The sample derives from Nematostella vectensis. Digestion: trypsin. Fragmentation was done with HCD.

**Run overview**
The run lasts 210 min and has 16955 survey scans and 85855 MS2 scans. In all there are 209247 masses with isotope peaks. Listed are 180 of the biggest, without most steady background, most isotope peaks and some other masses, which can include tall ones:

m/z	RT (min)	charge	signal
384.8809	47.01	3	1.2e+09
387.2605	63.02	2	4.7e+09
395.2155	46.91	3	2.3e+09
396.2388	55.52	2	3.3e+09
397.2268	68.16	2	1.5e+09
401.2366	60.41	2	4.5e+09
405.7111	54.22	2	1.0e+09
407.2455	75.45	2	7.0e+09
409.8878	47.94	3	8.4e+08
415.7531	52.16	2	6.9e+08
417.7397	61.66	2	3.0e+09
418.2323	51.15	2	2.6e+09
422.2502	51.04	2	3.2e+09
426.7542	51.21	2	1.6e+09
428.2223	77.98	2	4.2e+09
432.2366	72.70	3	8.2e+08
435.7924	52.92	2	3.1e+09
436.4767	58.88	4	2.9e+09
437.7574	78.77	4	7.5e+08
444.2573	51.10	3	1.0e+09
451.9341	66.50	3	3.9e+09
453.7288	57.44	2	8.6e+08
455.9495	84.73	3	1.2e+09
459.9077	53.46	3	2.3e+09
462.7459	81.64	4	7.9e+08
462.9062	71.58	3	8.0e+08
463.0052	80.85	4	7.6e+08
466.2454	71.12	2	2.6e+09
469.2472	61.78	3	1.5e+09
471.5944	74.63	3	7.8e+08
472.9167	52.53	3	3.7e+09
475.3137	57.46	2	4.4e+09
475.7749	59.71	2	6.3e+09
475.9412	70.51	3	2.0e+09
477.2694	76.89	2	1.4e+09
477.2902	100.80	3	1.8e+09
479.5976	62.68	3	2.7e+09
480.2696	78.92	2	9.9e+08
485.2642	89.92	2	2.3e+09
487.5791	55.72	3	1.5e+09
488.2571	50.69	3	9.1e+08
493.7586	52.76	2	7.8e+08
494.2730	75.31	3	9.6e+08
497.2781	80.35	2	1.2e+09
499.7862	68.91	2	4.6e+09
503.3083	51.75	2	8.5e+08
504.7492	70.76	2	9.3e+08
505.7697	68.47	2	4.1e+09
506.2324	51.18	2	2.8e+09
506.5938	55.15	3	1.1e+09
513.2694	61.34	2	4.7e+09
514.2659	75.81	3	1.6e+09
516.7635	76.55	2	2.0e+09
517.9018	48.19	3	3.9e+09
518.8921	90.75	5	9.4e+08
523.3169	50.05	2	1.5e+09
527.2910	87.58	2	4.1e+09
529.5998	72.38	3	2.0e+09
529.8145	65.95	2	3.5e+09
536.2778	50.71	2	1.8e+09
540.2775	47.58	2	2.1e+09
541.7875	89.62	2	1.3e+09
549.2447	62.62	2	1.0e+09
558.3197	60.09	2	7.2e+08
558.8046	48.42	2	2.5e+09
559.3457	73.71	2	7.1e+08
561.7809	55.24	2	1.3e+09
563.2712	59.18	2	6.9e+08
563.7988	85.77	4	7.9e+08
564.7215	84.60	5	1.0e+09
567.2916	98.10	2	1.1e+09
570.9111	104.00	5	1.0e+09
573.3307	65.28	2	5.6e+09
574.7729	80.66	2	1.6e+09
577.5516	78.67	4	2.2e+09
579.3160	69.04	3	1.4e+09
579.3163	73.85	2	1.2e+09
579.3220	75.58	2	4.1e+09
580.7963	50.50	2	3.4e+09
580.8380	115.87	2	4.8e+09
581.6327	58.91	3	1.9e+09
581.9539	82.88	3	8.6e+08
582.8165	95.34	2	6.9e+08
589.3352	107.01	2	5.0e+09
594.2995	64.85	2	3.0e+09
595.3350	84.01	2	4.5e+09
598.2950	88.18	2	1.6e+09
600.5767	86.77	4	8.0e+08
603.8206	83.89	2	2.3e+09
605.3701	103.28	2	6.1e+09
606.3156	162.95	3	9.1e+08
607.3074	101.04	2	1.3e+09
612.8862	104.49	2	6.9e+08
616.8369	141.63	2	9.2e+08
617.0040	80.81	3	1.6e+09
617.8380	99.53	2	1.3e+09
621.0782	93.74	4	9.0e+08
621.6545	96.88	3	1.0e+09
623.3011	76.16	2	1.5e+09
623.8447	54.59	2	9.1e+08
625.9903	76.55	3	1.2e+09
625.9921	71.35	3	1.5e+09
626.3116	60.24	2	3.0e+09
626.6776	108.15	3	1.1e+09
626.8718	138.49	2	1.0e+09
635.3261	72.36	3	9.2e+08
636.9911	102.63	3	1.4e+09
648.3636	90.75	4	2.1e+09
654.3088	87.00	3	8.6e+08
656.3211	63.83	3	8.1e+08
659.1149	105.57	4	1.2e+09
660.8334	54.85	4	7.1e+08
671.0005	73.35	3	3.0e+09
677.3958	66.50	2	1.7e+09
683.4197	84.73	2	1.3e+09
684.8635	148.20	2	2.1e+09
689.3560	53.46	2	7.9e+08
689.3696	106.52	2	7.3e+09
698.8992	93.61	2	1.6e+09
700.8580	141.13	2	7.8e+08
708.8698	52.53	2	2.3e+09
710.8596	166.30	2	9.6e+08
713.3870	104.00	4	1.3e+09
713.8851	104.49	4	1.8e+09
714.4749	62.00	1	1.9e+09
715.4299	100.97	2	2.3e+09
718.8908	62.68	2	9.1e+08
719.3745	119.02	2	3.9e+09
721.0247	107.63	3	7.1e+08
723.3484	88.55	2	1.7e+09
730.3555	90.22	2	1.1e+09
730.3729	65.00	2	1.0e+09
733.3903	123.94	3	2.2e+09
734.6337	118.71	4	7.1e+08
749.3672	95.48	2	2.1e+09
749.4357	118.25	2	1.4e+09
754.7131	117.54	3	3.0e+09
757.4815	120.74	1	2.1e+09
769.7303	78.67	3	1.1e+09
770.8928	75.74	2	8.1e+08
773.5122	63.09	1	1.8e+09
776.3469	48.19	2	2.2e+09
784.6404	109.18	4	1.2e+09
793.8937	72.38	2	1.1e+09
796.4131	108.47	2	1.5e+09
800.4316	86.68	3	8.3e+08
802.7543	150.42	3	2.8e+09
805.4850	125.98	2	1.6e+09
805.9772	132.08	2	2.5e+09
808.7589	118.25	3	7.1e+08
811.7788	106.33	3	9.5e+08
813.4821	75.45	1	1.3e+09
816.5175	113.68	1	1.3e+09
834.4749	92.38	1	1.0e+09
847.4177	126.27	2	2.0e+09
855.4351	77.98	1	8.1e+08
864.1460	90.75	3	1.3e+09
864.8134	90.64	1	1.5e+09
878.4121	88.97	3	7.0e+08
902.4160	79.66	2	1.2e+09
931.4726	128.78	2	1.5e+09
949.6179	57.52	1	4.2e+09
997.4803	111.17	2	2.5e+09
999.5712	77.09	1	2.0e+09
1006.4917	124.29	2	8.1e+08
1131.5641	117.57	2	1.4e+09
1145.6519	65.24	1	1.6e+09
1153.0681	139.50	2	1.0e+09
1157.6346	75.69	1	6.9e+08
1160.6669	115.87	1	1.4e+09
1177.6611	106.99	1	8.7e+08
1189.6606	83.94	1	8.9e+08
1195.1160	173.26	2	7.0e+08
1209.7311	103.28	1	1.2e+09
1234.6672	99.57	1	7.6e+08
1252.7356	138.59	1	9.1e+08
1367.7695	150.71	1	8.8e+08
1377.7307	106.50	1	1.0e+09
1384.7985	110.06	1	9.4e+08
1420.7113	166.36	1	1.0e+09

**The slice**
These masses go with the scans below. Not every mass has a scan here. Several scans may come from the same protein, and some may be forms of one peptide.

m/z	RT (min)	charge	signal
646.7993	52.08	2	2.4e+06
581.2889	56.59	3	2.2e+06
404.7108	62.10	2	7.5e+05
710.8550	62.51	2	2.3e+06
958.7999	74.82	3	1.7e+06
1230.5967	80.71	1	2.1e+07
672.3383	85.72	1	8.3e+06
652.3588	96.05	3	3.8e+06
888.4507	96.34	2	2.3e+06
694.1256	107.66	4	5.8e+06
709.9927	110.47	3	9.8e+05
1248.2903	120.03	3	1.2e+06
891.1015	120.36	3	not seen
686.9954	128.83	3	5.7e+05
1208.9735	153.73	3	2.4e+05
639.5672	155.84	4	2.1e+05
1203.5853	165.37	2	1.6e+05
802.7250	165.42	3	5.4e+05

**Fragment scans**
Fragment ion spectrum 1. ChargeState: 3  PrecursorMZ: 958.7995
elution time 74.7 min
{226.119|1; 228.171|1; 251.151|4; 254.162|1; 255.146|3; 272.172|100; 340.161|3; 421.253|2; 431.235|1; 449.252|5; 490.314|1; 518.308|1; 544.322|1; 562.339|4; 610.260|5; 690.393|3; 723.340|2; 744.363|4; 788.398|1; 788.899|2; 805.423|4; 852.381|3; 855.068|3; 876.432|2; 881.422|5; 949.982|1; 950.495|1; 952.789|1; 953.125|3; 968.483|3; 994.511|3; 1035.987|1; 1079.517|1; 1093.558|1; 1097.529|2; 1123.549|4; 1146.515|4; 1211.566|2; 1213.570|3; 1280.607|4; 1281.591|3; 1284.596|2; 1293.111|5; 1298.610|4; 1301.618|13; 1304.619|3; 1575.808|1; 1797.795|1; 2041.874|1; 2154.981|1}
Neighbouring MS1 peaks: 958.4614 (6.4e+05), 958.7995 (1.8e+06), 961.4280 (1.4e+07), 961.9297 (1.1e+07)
First choice: TPIHLQDYENSPQNIELHTQQDPR with an M+1 precursor [very strong, 98%]
Protein: Uncharacterized protein (NEMVEDRAFT_v1g243349, A7S7A9)
Annotation: 272.172 is y2, 744.363 is y6, 881.422 is y7, 994.511 is y8, 1123.549 is y9, 1575.808 is y13, 788.398 is y13 2+, 1281.591 is y21 2+, 449.252 is b4, 562.339 is b5, 690.393 is b6, 805.423 is b7, 968.483 is b8, 1097.529 is b9, 1211.566 is b10, 1298.610 is b11, 1301.618 is b22 2+, 254.162 is y2-H2O, 255.146 is y2-NH3, 431.235 is b4-H2O, 544.322 is b5-H2O, 1079.517 is b9-H2O, 1280.607 is b11-H2O, 1293.111 is b22-NH3 2+, 421.253 is a4, 952.789 is prec-NH3 3+, 226.119 is internal PQ, 251.151 is internal IH, 340.161 is internal PQN, 788.899 is y13 2+ isotope, 953.125 is prec-NH3 3+ isotope

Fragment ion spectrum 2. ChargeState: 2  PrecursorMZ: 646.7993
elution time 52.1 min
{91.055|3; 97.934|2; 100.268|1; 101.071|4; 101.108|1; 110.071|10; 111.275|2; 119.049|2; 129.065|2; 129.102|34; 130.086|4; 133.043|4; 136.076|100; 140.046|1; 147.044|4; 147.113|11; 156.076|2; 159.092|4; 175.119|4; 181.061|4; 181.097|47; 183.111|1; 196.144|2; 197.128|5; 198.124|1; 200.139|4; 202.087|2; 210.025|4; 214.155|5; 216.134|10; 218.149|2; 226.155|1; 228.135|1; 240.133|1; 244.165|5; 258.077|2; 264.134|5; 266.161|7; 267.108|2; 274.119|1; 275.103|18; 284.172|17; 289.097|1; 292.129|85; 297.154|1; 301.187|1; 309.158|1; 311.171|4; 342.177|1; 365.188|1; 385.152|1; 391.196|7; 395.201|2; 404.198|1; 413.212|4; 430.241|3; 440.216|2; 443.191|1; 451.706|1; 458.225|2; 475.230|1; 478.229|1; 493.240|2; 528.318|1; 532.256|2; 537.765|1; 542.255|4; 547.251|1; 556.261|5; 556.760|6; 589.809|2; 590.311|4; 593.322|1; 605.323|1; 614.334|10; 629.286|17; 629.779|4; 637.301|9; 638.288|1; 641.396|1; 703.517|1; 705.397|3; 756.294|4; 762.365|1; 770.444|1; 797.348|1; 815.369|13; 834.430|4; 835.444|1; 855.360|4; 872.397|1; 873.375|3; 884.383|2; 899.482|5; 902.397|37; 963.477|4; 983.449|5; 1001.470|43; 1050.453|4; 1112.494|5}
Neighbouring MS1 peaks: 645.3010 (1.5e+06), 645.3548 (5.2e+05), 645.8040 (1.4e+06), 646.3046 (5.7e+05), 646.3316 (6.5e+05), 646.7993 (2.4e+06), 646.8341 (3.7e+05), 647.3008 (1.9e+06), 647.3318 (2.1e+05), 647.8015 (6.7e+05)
First choice: YQVSWSEEHK [very strong, 99%]
Protein: Translocon-associated protein subunit delta (NEMVEDRAFT_v1g237405, A7SP86)
Annotation: 147.113 is y1, 284.172 is y2, 413.212 is y3, 542.255 is y4, 629.286 is y5, 815.369 is y6, 902.397 is y7, 451.706 is y7 2+, 1001.470 is y8, 292.129 is b2, 391.196 is b3, 478.229 is b4, 129.102 is y1-H2O, 130.086 is y1-NH3, 266.161 is y2-H2O, 395.201 is y3-H2O, 797.348 is y6-H2O, 884.383 is y7-H2O, 443.191 is y7-NH3 2+, 983.449 is y8-H2O, 1112.494 is y9-NH3, 556.261 is y9-H2O 2+, 556.760 is y9-NH3 2+, 274.119 is b2-H2O, 275.103 is b2-NH3, 264.134 is a2, 638.288 is prec-NH3 2+, 200.139 is internal QV-CO, 228.135 is internal QV, 267.108 is internal EH, 101.071 is imm Q, 101.108 is imm K, 110.071 is imm H, 136.076 is imm Y, 159.092 is imm W

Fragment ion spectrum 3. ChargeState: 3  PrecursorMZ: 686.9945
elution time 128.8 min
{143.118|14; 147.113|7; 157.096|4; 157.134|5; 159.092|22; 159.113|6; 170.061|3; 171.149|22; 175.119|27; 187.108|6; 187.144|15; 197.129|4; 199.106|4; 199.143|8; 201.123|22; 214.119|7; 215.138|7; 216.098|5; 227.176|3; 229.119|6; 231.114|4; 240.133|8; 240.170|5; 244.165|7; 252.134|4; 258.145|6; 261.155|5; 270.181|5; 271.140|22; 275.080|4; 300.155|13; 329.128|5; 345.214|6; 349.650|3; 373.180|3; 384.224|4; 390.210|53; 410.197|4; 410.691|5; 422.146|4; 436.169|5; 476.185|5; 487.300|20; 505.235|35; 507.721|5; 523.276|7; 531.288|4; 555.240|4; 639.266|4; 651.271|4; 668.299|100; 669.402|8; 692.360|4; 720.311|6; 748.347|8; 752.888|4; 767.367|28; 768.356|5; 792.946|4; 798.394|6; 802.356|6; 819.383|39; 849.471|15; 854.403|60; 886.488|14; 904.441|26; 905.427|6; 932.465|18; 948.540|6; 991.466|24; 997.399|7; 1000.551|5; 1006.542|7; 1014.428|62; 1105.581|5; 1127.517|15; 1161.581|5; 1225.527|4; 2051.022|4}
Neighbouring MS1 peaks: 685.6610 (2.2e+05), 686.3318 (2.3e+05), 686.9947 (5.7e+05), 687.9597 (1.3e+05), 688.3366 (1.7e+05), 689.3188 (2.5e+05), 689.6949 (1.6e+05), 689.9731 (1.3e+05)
First choice: VVNC[Carbamidomethyl]FQALLC[Carbamidomethyl]SVYDSQR [very strong, 99%]
Protein: Maestro heat-like repeat-containing protein family member 1 (NEMVEDRAFT_v1g89449, A7RPZ1)
Annotation: 175.119 is y1, 390.210 is y3, 505.235 is y4, 668.299 is y5, 767.367 is y6, 854.403 is y7, 1014.428 is y8, 507.721 is y8 2+, 1127.517 is y9, 199.143 is b2, 748.347 is b6, 819.383 is b7, 932.465 is b8, 373.180 is y3-NH3, 651.271 is y5-NH3, 997.399 is y8-NH3, 802.356 is b7-NH3, 171.149 is a2, 159.113 is internal SV-CO, 187.108 is internal SV, 214.119 is internal VN, 216.098 is internal SQ, 227.176 is internal LL, 275.080 is internal NC[Carbamidomethyl]

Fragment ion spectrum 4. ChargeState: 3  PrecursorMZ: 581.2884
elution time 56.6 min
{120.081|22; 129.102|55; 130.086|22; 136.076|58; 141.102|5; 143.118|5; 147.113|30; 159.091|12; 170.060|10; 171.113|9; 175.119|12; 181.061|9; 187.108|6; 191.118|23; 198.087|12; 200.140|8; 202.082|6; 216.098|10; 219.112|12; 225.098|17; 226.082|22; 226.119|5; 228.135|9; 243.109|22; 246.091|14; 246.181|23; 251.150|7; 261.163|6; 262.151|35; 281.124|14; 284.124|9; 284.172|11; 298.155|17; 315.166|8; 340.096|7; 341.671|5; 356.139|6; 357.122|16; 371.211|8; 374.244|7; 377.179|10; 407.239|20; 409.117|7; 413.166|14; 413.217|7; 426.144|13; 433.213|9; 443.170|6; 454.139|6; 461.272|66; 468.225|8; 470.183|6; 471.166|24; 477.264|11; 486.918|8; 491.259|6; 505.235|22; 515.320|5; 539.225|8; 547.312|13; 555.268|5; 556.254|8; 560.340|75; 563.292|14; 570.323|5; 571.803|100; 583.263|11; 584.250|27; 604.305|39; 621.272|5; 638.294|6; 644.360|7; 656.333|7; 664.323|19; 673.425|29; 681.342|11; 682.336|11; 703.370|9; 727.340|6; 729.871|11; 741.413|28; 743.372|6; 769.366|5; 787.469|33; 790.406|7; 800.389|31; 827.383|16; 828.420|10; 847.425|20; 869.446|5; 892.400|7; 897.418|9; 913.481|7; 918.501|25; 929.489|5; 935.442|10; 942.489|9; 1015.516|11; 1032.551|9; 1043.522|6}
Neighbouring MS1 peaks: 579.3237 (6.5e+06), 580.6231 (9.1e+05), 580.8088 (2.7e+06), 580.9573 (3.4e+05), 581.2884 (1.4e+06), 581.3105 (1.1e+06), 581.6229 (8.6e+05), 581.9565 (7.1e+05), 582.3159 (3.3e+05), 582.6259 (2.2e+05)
First choice: WKPGEEPAGSVVQDSR [strong, 90%]
Protein: ubiquitinyl hydrolase 1 (NEMVEDRAFT_v1g125202, A7SNS9)
Annotation: 175.119 is y1, 262.151 is y2, 377.179 is y3, 505.235 is y4, 604.305 is y5, 703.370 is y6, 790.406 is y7, 847.425 is y8, 1015.516 is y10, 727.340 is b6, 298.155 is b2-NH3, 159.091 is imm W

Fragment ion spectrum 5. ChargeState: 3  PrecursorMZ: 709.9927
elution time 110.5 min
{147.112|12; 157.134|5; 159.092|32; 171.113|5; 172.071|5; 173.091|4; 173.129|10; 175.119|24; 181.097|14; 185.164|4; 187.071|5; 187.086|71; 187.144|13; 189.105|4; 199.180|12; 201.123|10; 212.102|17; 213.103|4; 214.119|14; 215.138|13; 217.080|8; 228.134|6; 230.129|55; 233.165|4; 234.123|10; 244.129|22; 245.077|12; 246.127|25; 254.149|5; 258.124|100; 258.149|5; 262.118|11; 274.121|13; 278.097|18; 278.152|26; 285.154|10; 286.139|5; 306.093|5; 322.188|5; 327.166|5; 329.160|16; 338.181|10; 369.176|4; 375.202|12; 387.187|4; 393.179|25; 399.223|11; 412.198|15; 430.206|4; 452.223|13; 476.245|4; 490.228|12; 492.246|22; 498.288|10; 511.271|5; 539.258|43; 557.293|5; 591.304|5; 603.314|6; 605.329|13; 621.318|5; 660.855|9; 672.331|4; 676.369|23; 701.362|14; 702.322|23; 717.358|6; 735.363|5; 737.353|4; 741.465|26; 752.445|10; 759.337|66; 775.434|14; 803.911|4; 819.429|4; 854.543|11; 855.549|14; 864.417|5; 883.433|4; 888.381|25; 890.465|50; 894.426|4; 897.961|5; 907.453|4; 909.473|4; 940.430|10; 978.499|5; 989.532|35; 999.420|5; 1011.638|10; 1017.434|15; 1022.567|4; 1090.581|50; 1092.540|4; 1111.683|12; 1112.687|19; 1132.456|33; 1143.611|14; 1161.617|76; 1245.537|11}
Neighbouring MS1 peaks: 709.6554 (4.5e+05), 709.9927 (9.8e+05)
First choice: SGVYTINFLDEEGYSNYR with an M+1 precursor [very strong, 99%]
Protein: Translocon-associated protein subunit delta (NEMVEDRAFT_v1g237405, A7SP86)
Annotation: 175.119 is y1, 338.181 is y2, 452.223 is y3, 539.258 is y4, 702.322 is y5, 759.337 is y6, 888.381 is y7, 1017.434 is y8, 1132.456 is y9, 1245.537 is y10, 244.129 is b3, 621.318 is b6, 735.363 is b7, 999.420 is y8-H2O, 490.228 is b5-H2O, 603.314 is b6-H2O, 717.358 is b7-H2O, 864.417 is b8-H2O, 978.499 is b9-NH3, 1092.540 is b10-H2O, 375.202 is internal INF, 492.246 is internal YTIN

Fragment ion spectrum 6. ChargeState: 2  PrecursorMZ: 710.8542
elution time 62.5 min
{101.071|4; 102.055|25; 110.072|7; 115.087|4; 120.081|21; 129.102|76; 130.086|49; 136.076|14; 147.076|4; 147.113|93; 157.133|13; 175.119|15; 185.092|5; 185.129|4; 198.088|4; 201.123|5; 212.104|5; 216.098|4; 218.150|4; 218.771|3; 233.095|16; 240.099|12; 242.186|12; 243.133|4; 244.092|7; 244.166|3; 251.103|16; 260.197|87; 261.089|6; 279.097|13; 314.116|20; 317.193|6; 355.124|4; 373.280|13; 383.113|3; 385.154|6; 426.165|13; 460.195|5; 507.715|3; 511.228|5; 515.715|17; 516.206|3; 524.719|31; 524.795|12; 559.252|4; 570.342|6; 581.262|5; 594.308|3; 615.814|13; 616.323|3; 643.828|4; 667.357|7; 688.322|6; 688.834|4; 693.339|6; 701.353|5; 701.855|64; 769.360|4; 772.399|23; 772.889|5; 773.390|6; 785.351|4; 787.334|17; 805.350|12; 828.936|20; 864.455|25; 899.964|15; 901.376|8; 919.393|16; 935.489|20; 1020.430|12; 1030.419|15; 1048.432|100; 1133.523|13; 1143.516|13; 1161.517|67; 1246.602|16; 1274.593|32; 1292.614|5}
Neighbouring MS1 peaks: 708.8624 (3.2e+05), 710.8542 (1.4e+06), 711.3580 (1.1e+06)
First choice: unidentified

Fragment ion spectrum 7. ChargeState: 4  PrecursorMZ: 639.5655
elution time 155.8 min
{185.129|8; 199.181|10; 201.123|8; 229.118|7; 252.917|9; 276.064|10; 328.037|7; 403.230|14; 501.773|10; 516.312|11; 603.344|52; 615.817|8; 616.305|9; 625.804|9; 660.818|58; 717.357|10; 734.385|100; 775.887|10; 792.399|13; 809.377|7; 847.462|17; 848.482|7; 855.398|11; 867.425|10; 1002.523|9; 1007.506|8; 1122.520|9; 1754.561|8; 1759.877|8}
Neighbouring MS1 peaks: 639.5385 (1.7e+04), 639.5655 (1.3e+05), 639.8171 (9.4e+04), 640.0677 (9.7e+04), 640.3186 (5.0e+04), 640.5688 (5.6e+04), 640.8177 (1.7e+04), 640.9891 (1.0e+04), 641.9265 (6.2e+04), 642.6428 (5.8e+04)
First choice: KGSGPHIDPLSC[Carbamidomethyl]ALDC[Carbamidomethyl]IMSLLDR [strong, 90%]
Protein: Maestro heat-like repeat-containing protein family member 1 (NEMVEDRAFT_v1g89449, A7RPZ1)
Annotation: 403.230 is y3, 516.312 is y4, 603.344 is y5, 734.385 is y6, 847.462 is y7, 1007.506 is y8, 1122.520 is y9, 792.399 is b8, 1002.523 is b10, 501.773 is b10 2+, 660.818 is b13 2+, 717.357 is b14 2+, 616.305 is b12-H2O 2+, 185.129 is internal AL, 201.123 is internal LS, 229.118 is internal ID, 276.064 is internal DC[Carbamidomethyl]

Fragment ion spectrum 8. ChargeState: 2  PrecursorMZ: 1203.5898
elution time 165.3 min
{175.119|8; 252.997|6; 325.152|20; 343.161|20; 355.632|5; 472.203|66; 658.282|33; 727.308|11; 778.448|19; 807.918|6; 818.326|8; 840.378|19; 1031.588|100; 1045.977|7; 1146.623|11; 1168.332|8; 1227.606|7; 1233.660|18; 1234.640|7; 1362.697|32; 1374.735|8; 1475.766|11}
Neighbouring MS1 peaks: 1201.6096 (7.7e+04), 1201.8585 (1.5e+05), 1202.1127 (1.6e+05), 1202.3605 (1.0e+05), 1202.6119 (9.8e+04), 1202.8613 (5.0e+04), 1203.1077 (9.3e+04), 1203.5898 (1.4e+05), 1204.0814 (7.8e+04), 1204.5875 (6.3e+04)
First choice: [Acetyl]-AASAEWC[Carbamidomethyl]LIESDPGVFTELIR [very strong, 99%]
Protein: ubiquitinyl hydrolase 1 (NEMVEDRAFT_v1g125202, A7SNS9)
Annotation: 175.119 is y1, 778.448 is y6, 1031.588 is y9, 1146.623 is y10, 1233.660 is y11, 1362.697 is y12, 1475.766 is y13, 343.161 is b4, 472.203 is b5, 658.282 is b6, 818.326 is b7, 325.152 is b4-H2O

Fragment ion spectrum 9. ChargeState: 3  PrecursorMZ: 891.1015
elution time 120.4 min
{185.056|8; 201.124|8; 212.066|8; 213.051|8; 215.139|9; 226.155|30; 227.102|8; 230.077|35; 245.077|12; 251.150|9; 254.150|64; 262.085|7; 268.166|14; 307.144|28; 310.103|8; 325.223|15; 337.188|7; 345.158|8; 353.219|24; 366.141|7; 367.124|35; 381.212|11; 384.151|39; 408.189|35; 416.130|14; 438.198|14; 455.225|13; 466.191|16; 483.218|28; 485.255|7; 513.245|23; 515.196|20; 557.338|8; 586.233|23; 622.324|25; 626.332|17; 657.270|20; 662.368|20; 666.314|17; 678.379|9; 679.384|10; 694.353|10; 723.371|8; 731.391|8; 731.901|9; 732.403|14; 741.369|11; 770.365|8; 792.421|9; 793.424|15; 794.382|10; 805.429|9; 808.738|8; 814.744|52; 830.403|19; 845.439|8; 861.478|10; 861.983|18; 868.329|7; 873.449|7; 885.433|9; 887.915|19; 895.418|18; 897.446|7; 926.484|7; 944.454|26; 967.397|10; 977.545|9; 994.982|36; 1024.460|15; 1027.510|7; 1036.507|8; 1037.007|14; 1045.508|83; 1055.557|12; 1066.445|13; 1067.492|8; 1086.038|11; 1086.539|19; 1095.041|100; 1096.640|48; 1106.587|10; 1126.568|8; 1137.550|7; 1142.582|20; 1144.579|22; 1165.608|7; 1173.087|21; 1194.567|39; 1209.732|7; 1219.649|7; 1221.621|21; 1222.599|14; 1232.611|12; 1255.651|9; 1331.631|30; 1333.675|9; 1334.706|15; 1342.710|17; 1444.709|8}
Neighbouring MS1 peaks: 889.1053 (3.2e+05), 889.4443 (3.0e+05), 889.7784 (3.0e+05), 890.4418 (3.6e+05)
First choice: DNPGVVTTLDNTLHGLETGDTITC[Carbamidomethyl]K [very strong, 99%]
Protein: E1 ubiquitin-activating enzyme (NEMVEDRAFT_v1g168765, A7SBV9)
Annotation: 307.144 is y2, 408.189 is y3, 622.324 is y5, 895.418 is y8, 1024.460 is y9, 1137.550 is y10, 1194.567 is y11, 1331.631 is y12, 666.314 is y12 2+, 1444.709 is y13, 830.403 is y15 2+, 887.915 is y16 2+, 944.454 is y17 2+, 994.982 is y18 2+, 1045.508 is y19 2+, 1095.041 is y20 2+, 1144.579 is y21 2+, 1173.087 is y22 2+, 1221.621 is y23 2+, 814.744 is y23 3+, 230.077 is b2, 384.151 is b4, 483.218 is b5, 1036.507 is y19-H2O 2+, 1086.038 is y20-H2O 2+, 212.066 is b2-H2O, 213.051 is b2-NH3, 310.103 is b3-NH3, 366.141 is b4-H2O, 367.124 is b4-NH3, 466.191 is b5-NH3, 1067.492 is b21-NH3 2+, 455.225 is a5, 885.433 is prec-NH3 3+, 201.124 is internal VT, 215.139 is internal TL, 251.150 is internal LH, 254.150 is internal PGV, 262.085 is internal TC[Carbamidomethyl], 353.219 is internal PGVV, 1037.007 is y19-H2O 2+ isotope, 1086.539 is y20-H2O 2+ isotope

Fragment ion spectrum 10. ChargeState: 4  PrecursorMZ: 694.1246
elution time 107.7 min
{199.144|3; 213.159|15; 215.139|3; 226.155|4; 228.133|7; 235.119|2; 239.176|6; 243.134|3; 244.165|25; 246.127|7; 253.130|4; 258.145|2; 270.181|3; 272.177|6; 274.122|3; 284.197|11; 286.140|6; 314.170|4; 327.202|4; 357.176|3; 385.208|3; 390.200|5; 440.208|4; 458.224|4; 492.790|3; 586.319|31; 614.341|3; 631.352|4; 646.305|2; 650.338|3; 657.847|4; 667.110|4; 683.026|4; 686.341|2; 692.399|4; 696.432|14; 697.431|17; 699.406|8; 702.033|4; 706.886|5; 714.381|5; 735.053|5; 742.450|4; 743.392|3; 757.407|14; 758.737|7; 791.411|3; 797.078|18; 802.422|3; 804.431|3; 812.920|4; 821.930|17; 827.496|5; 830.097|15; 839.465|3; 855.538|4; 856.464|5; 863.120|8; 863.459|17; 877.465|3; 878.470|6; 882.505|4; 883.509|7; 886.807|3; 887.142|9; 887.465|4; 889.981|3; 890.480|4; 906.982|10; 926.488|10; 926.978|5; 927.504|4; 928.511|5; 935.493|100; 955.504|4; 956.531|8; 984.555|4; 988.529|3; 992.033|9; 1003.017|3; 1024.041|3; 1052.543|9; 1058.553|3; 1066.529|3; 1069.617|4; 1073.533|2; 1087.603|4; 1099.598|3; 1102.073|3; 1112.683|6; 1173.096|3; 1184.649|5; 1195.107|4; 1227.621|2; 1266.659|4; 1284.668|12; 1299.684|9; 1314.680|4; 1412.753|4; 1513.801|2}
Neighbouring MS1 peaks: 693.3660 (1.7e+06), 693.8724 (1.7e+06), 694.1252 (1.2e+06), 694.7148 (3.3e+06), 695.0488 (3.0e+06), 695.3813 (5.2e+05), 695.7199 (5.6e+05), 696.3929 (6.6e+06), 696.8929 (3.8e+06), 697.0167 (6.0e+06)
First choice: LAVVDAVGHMTHILSQDKLEEQLPK with an M+2 precursor [very strong, 99%]
Protein: Maestro heat-like repeat-containing protein family member 1 (NEMVEDRAFT_v1g89449, A7RPZ1)
Annotation: 244.165 is y2, 614.341 is y5, 743.392 is y6, 856.464 is y7, 984.555 is y8, 492.790 is y8 2+, 1099.598 is y9, 1314.680 is y11, 657.847 is y11 2+, 714.381 is y12 2+, 839.465 is y14 2+, 889.981 is y15 2+, 955.504 is y16 2+, 1024.041 is y17 2+, 683.026 is y17 3+, 1052.543 is y18 2+, 702.033 is y18 3+, 1102.073 is y19 2+, 735.053 is y19 3+, 758.737 is y20 3+, 1195.107 is y21 2+, 797.078 is y21 3+, 830.097 is y22 3+, 863.120 is y23 3+, 886.807 is y24 3+, 284.197 is b3, 226.155 is y2-H2O, 228.133 is internal AVG, 270.181 is internal AVV, 286.140 is internal VDA, 314.170 is internal VVD, 385.208 is internal AVVD, 863.459 is y23 3+ isotope, 887.142 is y24 3+ isotope, 890.480 is y15 2+ isotope

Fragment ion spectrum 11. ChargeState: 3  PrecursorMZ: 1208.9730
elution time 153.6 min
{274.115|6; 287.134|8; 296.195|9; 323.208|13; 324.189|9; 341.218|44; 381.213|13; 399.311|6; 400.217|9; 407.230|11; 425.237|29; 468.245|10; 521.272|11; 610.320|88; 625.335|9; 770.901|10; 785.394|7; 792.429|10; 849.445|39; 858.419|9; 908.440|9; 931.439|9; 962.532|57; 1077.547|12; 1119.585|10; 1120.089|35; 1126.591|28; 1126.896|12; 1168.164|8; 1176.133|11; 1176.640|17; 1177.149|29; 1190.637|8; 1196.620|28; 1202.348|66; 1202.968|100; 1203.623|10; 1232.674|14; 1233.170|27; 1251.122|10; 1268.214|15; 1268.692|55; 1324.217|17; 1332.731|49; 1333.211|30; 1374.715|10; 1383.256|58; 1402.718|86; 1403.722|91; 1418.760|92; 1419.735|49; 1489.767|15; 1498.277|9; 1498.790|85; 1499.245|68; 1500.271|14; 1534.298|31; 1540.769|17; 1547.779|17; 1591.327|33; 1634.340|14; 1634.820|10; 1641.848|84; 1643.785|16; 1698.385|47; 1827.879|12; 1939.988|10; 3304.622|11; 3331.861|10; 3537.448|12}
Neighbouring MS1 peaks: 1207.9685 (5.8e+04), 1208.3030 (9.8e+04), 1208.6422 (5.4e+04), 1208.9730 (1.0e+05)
First choice: QVITNAC[Carbamidomethyl]ATQAILSVLLN[Deamidated]TAHPDIDLGPNLSSFK with an M+2 precursor [strong, 90%]
Protein: ubiquitinyl hydrolase 1 (NEMVEDRAFT_v1g125202, A7SNS9)
Annotation: 381.213 is y3, 468.245 is y4, 792.429 is y7, 849.445 is y8, 962.532 is y9, 1077.547 is y10, 1190.637 is y11, 1402.718 is y13, 1939.988 is y18, 1120.089 is y21 2+, 1176.640 is y22 2+, 1233.170 is y23 2+, 1268.692 is y24 2+, 1332.731 is y25 2+, 1383.256 is y26 2+, 1418.760 is y27 2+, 1498.790 is y28 2+, 1534.298 is y29 2+, 1591.327 is y30 2+, 1641.848 is y31 2+, 1698.385 is y32 2+, 341.218 is b3, 858.419 is b8, 1324.217 is y25-NH3 2+, 1374.715 is y26-NH3 2+, 1489.767 is y28-H2O 2+, 323.208 is b3-H2O, 324.189 is b3-NH3, 425.237 is b4-NH3, 610.320 is b6-NH3, 287.134 is internal TNA, 400.217 is internal ITNA, 1177.149 is y22 2+ isotope, 1403.722 is y13 isotope

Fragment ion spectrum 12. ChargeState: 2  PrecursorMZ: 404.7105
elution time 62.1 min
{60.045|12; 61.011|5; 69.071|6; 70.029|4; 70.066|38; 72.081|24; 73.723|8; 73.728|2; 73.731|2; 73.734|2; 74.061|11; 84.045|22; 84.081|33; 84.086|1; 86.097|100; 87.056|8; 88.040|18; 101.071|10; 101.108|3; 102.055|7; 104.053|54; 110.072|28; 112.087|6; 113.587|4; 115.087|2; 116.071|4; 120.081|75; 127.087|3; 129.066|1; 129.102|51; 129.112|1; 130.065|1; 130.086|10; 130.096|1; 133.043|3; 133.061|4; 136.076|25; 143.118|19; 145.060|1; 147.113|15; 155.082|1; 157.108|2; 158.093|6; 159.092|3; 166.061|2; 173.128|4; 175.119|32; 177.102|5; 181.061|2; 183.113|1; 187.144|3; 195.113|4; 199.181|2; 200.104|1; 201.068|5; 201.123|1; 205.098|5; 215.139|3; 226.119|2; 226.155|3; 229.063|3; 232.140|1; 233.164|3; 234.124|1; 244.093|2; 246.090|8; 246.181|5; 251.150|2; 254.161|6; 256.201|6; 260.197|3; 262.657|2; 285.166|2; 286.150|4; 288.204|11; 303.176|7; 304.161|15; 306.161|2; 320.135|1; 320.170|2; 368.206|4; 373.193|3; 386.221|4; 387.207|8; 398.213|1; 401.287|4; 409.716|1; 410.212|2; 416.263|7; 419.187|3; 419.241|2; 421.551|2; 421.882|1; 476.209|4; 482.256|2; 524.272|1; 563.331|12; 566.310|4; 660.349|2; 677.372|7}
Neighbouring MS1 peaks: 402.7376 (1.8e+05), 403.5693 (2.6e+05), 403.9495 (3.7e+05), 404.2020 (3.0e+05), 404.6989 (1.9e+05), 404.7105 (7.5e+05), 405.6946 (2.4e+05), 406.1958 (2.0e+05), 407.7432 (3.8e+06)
First choice: MNIFAGR [strong, 95%]
Protein: Thioredoxin domain-containing protein (NEMVEDRAFT_v1g214730, A7SMX9)
Annotation: 175.119 is y1, 232.140 is y2, 303.176 is y3, 563.331 is y5, 677.372 is y6, 246.090 is b2, 157.108 is y1-H2O, 158.093 is y1-NH3, 285.166 is y3-H2O, 286.150 is y3-NH3, 660.349 is y6-NH3, 229.063 is b2-NH3, 86.097 is imm L/I, 87.056 is imm N, 104.053 is imm M, 112.087 is imm R-NH3, 120.081 is imm F, 129.112 is imm R

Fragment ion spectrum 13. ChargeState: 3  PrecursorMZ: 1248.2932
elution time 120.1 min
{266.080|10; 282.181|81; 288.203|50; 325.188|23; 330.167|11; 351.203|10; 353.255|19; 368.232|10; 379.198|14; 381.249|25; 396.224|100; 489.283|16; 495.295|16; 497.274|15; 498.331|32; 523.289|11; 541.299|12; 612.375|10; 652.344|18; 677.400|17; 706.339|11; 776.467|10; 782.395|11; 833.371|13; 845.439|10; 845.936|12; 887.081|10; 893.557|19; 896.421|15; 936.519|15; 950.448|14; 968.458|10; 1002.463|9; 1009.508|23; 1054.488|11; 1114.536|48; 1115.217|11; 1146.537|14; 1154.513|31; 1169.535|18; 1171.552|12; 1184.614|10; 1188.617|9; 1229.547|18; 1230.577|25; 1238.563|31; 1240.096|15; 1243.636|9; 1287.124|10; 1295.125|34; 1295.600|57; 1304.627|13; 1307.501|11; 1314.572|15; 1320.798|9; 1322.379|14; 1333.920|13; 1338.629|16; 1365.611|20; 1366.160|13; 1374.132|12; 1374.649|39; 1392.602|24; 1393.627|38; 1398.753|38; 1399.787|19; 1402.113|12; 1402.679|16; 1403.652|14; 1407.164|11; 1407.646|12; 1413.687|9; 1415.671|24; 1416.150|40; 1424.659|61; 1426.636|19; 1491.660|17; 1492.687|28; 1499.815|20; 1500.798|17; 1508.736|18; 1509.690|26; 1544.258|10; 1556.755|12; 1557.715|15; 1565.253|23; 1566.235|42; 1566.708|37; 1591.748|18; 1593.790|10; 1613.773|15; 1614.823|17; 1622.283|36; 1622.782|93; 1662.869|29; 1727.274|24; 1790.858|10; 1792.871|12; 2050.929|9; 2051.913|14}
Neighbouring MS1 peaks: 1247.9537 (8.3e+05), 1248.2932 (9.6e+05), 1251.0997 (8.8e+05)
First choice: KGGFVYEDLC[Carbamidomethyl]SGKENATSYSNPALSATPAINPLAVV with an M+2 precursor [strong, 90%]
Protein: Uncharacterized protein (NEMVEDRAFT_v1g243349, A7S7A9)
Annotation: 498.331 is y5, 612.375 is y6, 893.557 is y9, 489.283 is b5, 652.344 is b6, 896.421 is b8, 1009.508 is b9, 1169.535 is b10, 1154.513 is b21 2+, 1238.563 is b23 2+, 1295.125 is b24 2+, 1338.629 is b25 2+, 1374.132 is b26 2+, 1424.659 is b27 2+, 1565.253 is b30 2+, 1622.283 is b31 2+, 1229.547 is b23-H2O 2+, 1365.611 is b26-NH3 2+, 1415.671 is b27-H2O 2+, 1416.150 is b27-NH3 2+, 1556.755 is b30-NH3 2+, 1613.773 is b31-NH3 2+, 282.181 is internal PAL, 325.188 is internal INP, 381.249 is internal PLAV, 396.224 is internal NPAL, 541.299 is internal PALSAT, 1622.782 is b31 2+ isotope

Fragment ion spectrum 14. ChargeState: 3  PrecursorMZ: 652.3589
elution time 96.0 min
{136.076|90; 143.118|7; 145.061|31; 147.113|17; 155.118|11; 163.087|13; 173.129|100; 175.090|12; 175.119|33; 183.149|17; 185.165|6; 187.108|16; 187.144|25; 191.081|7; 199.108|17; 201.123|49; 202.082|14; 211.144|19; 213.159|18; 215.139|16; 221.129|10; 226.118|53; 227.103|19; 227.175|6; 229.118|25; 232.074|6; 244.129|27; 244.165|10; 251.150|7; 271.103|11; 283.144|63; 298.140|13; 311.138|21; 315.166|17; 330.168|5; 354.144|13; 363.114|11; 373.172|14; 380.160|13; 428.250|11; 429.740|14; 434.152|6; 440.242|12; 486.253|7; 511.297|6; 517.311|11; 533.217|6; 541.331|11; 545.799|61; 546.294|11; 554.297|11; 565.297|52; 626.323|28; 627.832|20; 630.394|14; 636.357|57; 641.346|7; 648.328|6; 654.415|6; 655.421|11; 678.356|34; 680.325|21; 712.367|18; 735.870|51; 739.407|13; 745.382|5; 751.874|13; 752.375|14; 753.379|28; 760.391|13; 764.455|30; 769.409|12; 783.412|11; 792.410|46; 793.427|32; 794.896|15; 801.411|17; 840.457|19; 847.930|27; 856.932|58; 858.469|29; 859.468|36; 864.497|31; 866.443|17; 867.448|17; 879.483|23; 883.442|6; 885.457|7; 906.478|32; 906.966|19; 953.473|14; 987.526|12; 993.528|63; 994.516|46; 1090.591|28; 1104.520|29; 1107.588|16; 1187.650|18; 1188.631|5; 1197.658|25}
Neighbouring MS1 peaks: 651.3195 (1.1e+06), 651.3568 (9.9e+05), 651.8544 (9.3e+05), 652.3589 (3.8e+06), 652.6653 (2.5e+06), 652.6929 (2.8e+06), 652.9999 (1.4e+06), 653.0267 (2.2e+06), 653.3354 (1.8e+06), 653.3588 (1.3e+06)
First choice: SGGSLDIKPLFTIDINHK [strong, 90%]
Protein: Translocon-associated protein subunit delta (NEMVEDRAFT_v1g237405, A7SP86)
Annotation: 147.113 is y1, 511.297 is y4, 626.323 is y5, 739.407 is y6, 840.457 is y7, 987.526 is y8, 1197.658 is y10, 145.061 is b2, 202.082 is b3, 271.103 is b4-H2O

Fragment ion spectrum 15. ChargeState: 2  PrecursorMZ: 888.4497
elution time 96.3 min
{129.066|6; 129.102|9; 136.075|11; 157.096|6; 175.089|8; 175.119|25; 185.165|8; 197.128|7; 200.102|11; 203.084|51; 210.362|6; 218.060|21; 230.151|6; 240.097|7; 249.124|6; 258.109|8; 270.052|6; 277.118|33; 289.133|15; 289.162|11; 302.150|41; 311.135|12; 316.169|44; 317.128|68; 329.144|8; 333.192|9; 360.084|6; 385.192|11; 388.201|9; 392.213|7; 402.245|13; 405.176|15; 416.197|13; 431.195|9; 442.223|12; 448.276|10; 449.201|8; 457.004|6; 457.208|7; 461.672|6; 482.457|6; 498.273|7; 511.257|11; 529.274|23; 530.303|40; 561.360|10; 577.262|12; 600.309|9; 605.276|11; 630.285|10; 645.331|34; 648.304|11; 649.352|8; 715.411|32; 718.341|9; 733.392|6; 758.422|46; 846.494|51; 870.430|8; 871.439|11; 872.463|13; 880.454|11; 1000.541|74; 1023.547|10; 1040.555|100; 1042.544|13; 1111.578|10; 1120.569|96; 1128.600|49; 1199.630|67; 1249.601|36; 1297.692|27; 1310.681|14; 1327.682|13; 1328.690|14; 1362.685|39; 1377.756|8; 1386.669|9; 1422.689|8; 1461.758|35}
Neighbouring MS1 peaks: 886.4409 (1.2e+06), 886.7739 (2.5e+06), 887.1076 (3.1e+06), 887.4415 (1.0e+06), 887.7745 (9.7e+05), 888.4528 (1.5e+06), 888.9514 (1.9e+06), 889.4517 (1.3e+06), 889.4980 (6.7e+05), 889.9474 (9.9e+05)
First choice: ATFEQAQIELDQLNR [very strong, 99%]
Protein: Tumor susceptibility gene 101 protein (NEMVEDRAFT_v1g244032, A7SAT5)
Annotation: 175.119 is y1, 289.162 is y2, 402.245 is y3, 530.303 is y4, 645.331 is y5, 758.422 is y6, 1000.541 is y8, 1128.600 is y9, 1199.630 is y10, 1327.682 is y11, 449.201 is b4, 577.262 is b5, 648.304 is b6, 870.430 is y7-NH3, 1111.578 is y9-NH3, 1310.681 is y11-NH3, 302.150 is b3-H2O, 431.195 is b4-H2O, 630.285 is b6-H2O, 871.439 is b8-H2O, 311.135 is internal EQA-H2O, 329.144 is internal EQA, 405.176 is internal FEQ, 1328.690 is y11 isotope

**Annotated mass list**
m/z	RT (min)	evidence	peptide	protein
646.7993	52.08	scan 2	YQVSWSEEHK	Translocon-associated protein subunit delta (A7SP86)
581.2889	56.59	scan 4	WKPGEEPAGSVVQDSR	ubiquitinyl hydrolase 1 (A7SNS9)
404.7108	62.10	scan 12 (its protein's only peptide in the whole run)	MNIFAGR	Thioredoxin domain-containing protein (A7SMX9) (rests on one peptide)
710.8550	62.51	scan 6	unassigned	-
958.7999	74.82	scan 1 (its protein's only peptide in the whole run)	TPIHLQDYENSPQNIELHTQQDPR with an M+1 precursor	Uncharacterized protein (A7S7A9) (rests on one peptide)
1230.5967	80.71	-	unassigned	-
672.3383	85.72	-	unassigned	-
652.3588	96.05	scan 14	SGGSLDIKPLFTIDINHK	Translocon-associated protein subunit delta (A7SP86)
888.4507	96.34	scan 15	ATFEQAQIELDQLNR	Tumor susceptibility gene 101 protein (A7SAT5)
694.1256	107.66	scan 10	LAVVDAVGHMTHILSQDKLEEQLPK with an M+2 precursor	Maestro heat-like repeat-containing protein family member 1 (A7RPZ1)
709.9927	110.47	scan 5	SGVYTINFLDEEGYSNYR with an M+1 precursor	Translocon-associated protein subunit delta (A7SP86)
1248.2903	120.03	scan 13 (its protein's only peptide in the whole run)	KGGFVYEDLC[Carbamidomethyl]SGKENATSYSNPALSATPAINPLAVV with an M+2 precursor	Uncharacterized protein (A7S7A9) (rests on one peptide)
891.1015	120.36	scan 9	DNPGVVTTLDNTLHGLETGDTITC[Carbamidomethyl]K	E1 ubiquitin-activating enzyme (A7SBV9)
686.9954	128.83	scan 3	VVNC[Carbamidomethyl]FQALLC[Carbamidomethyl]SVYDSQR	Maestro heat-like repeat-containing protein family member 1 (A7RPZ1)
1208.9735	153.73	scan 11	QVITNAC[Carbamidomethyl]ATQAILSVLLN[Deamidated]TAHPDIDLGPNLSSFK with an M+2 precursor	ubiquitinyl hydrolase 1 (A7SNS9)
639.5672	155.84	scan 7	KGSGPHIDPLSC[Carbamidomethyl]ALDC[Carbamidomethyl]IMSLLDR	Maestro heat-like repeat-containing protein family member 1 (A7RPZ1)
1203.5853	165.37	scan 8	[Acetyl]-AASAEWC[Carbamidomethyl]LIESDPGVFTELIR	ubiquitinyl hydrolase 1 (A7SNS9)
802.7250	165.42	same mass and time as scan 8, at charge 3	[Acetyl]-AASAEWC[Carbamidomethyl]LIESDPGVFTELIR	ubiquitinyl hydrolase 1 (A7SNS9)

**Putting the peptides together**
- Scans 1 and 13: 2 peptides of Uncharacterized protein (NEMVEDRAFT_v1g243349, A7S7A9). These scans cover residues 42-65 and 195-230 of its 230 residues.
- Scans 2, 5 and 14: 3 peptides of Translocon-associated protein subunit delta (NEMVEDRAFT_v1g237405, A7SP86). These scans cover residues 84-93, 97-114 and 119-136 of its 171 residues.
- Scans 3, 7 and 10: 3 peptides of Maestro heat-like repeat-containing protein family member 1 (NEMVEDRAFT_v1g89449, A7RPZ1). These scans cover residues 141-165, 1112-1134 and 1181-1197 of its 1495 residues.
- Scans 4, 8 and 11: 3 peptides of ubiquitinyl hydrolase 1 (NEMVEDRAFT_v1g125202, A7SNS9). These scans cover residues 2-22, 57-72 and 81-114 of its 144 residues.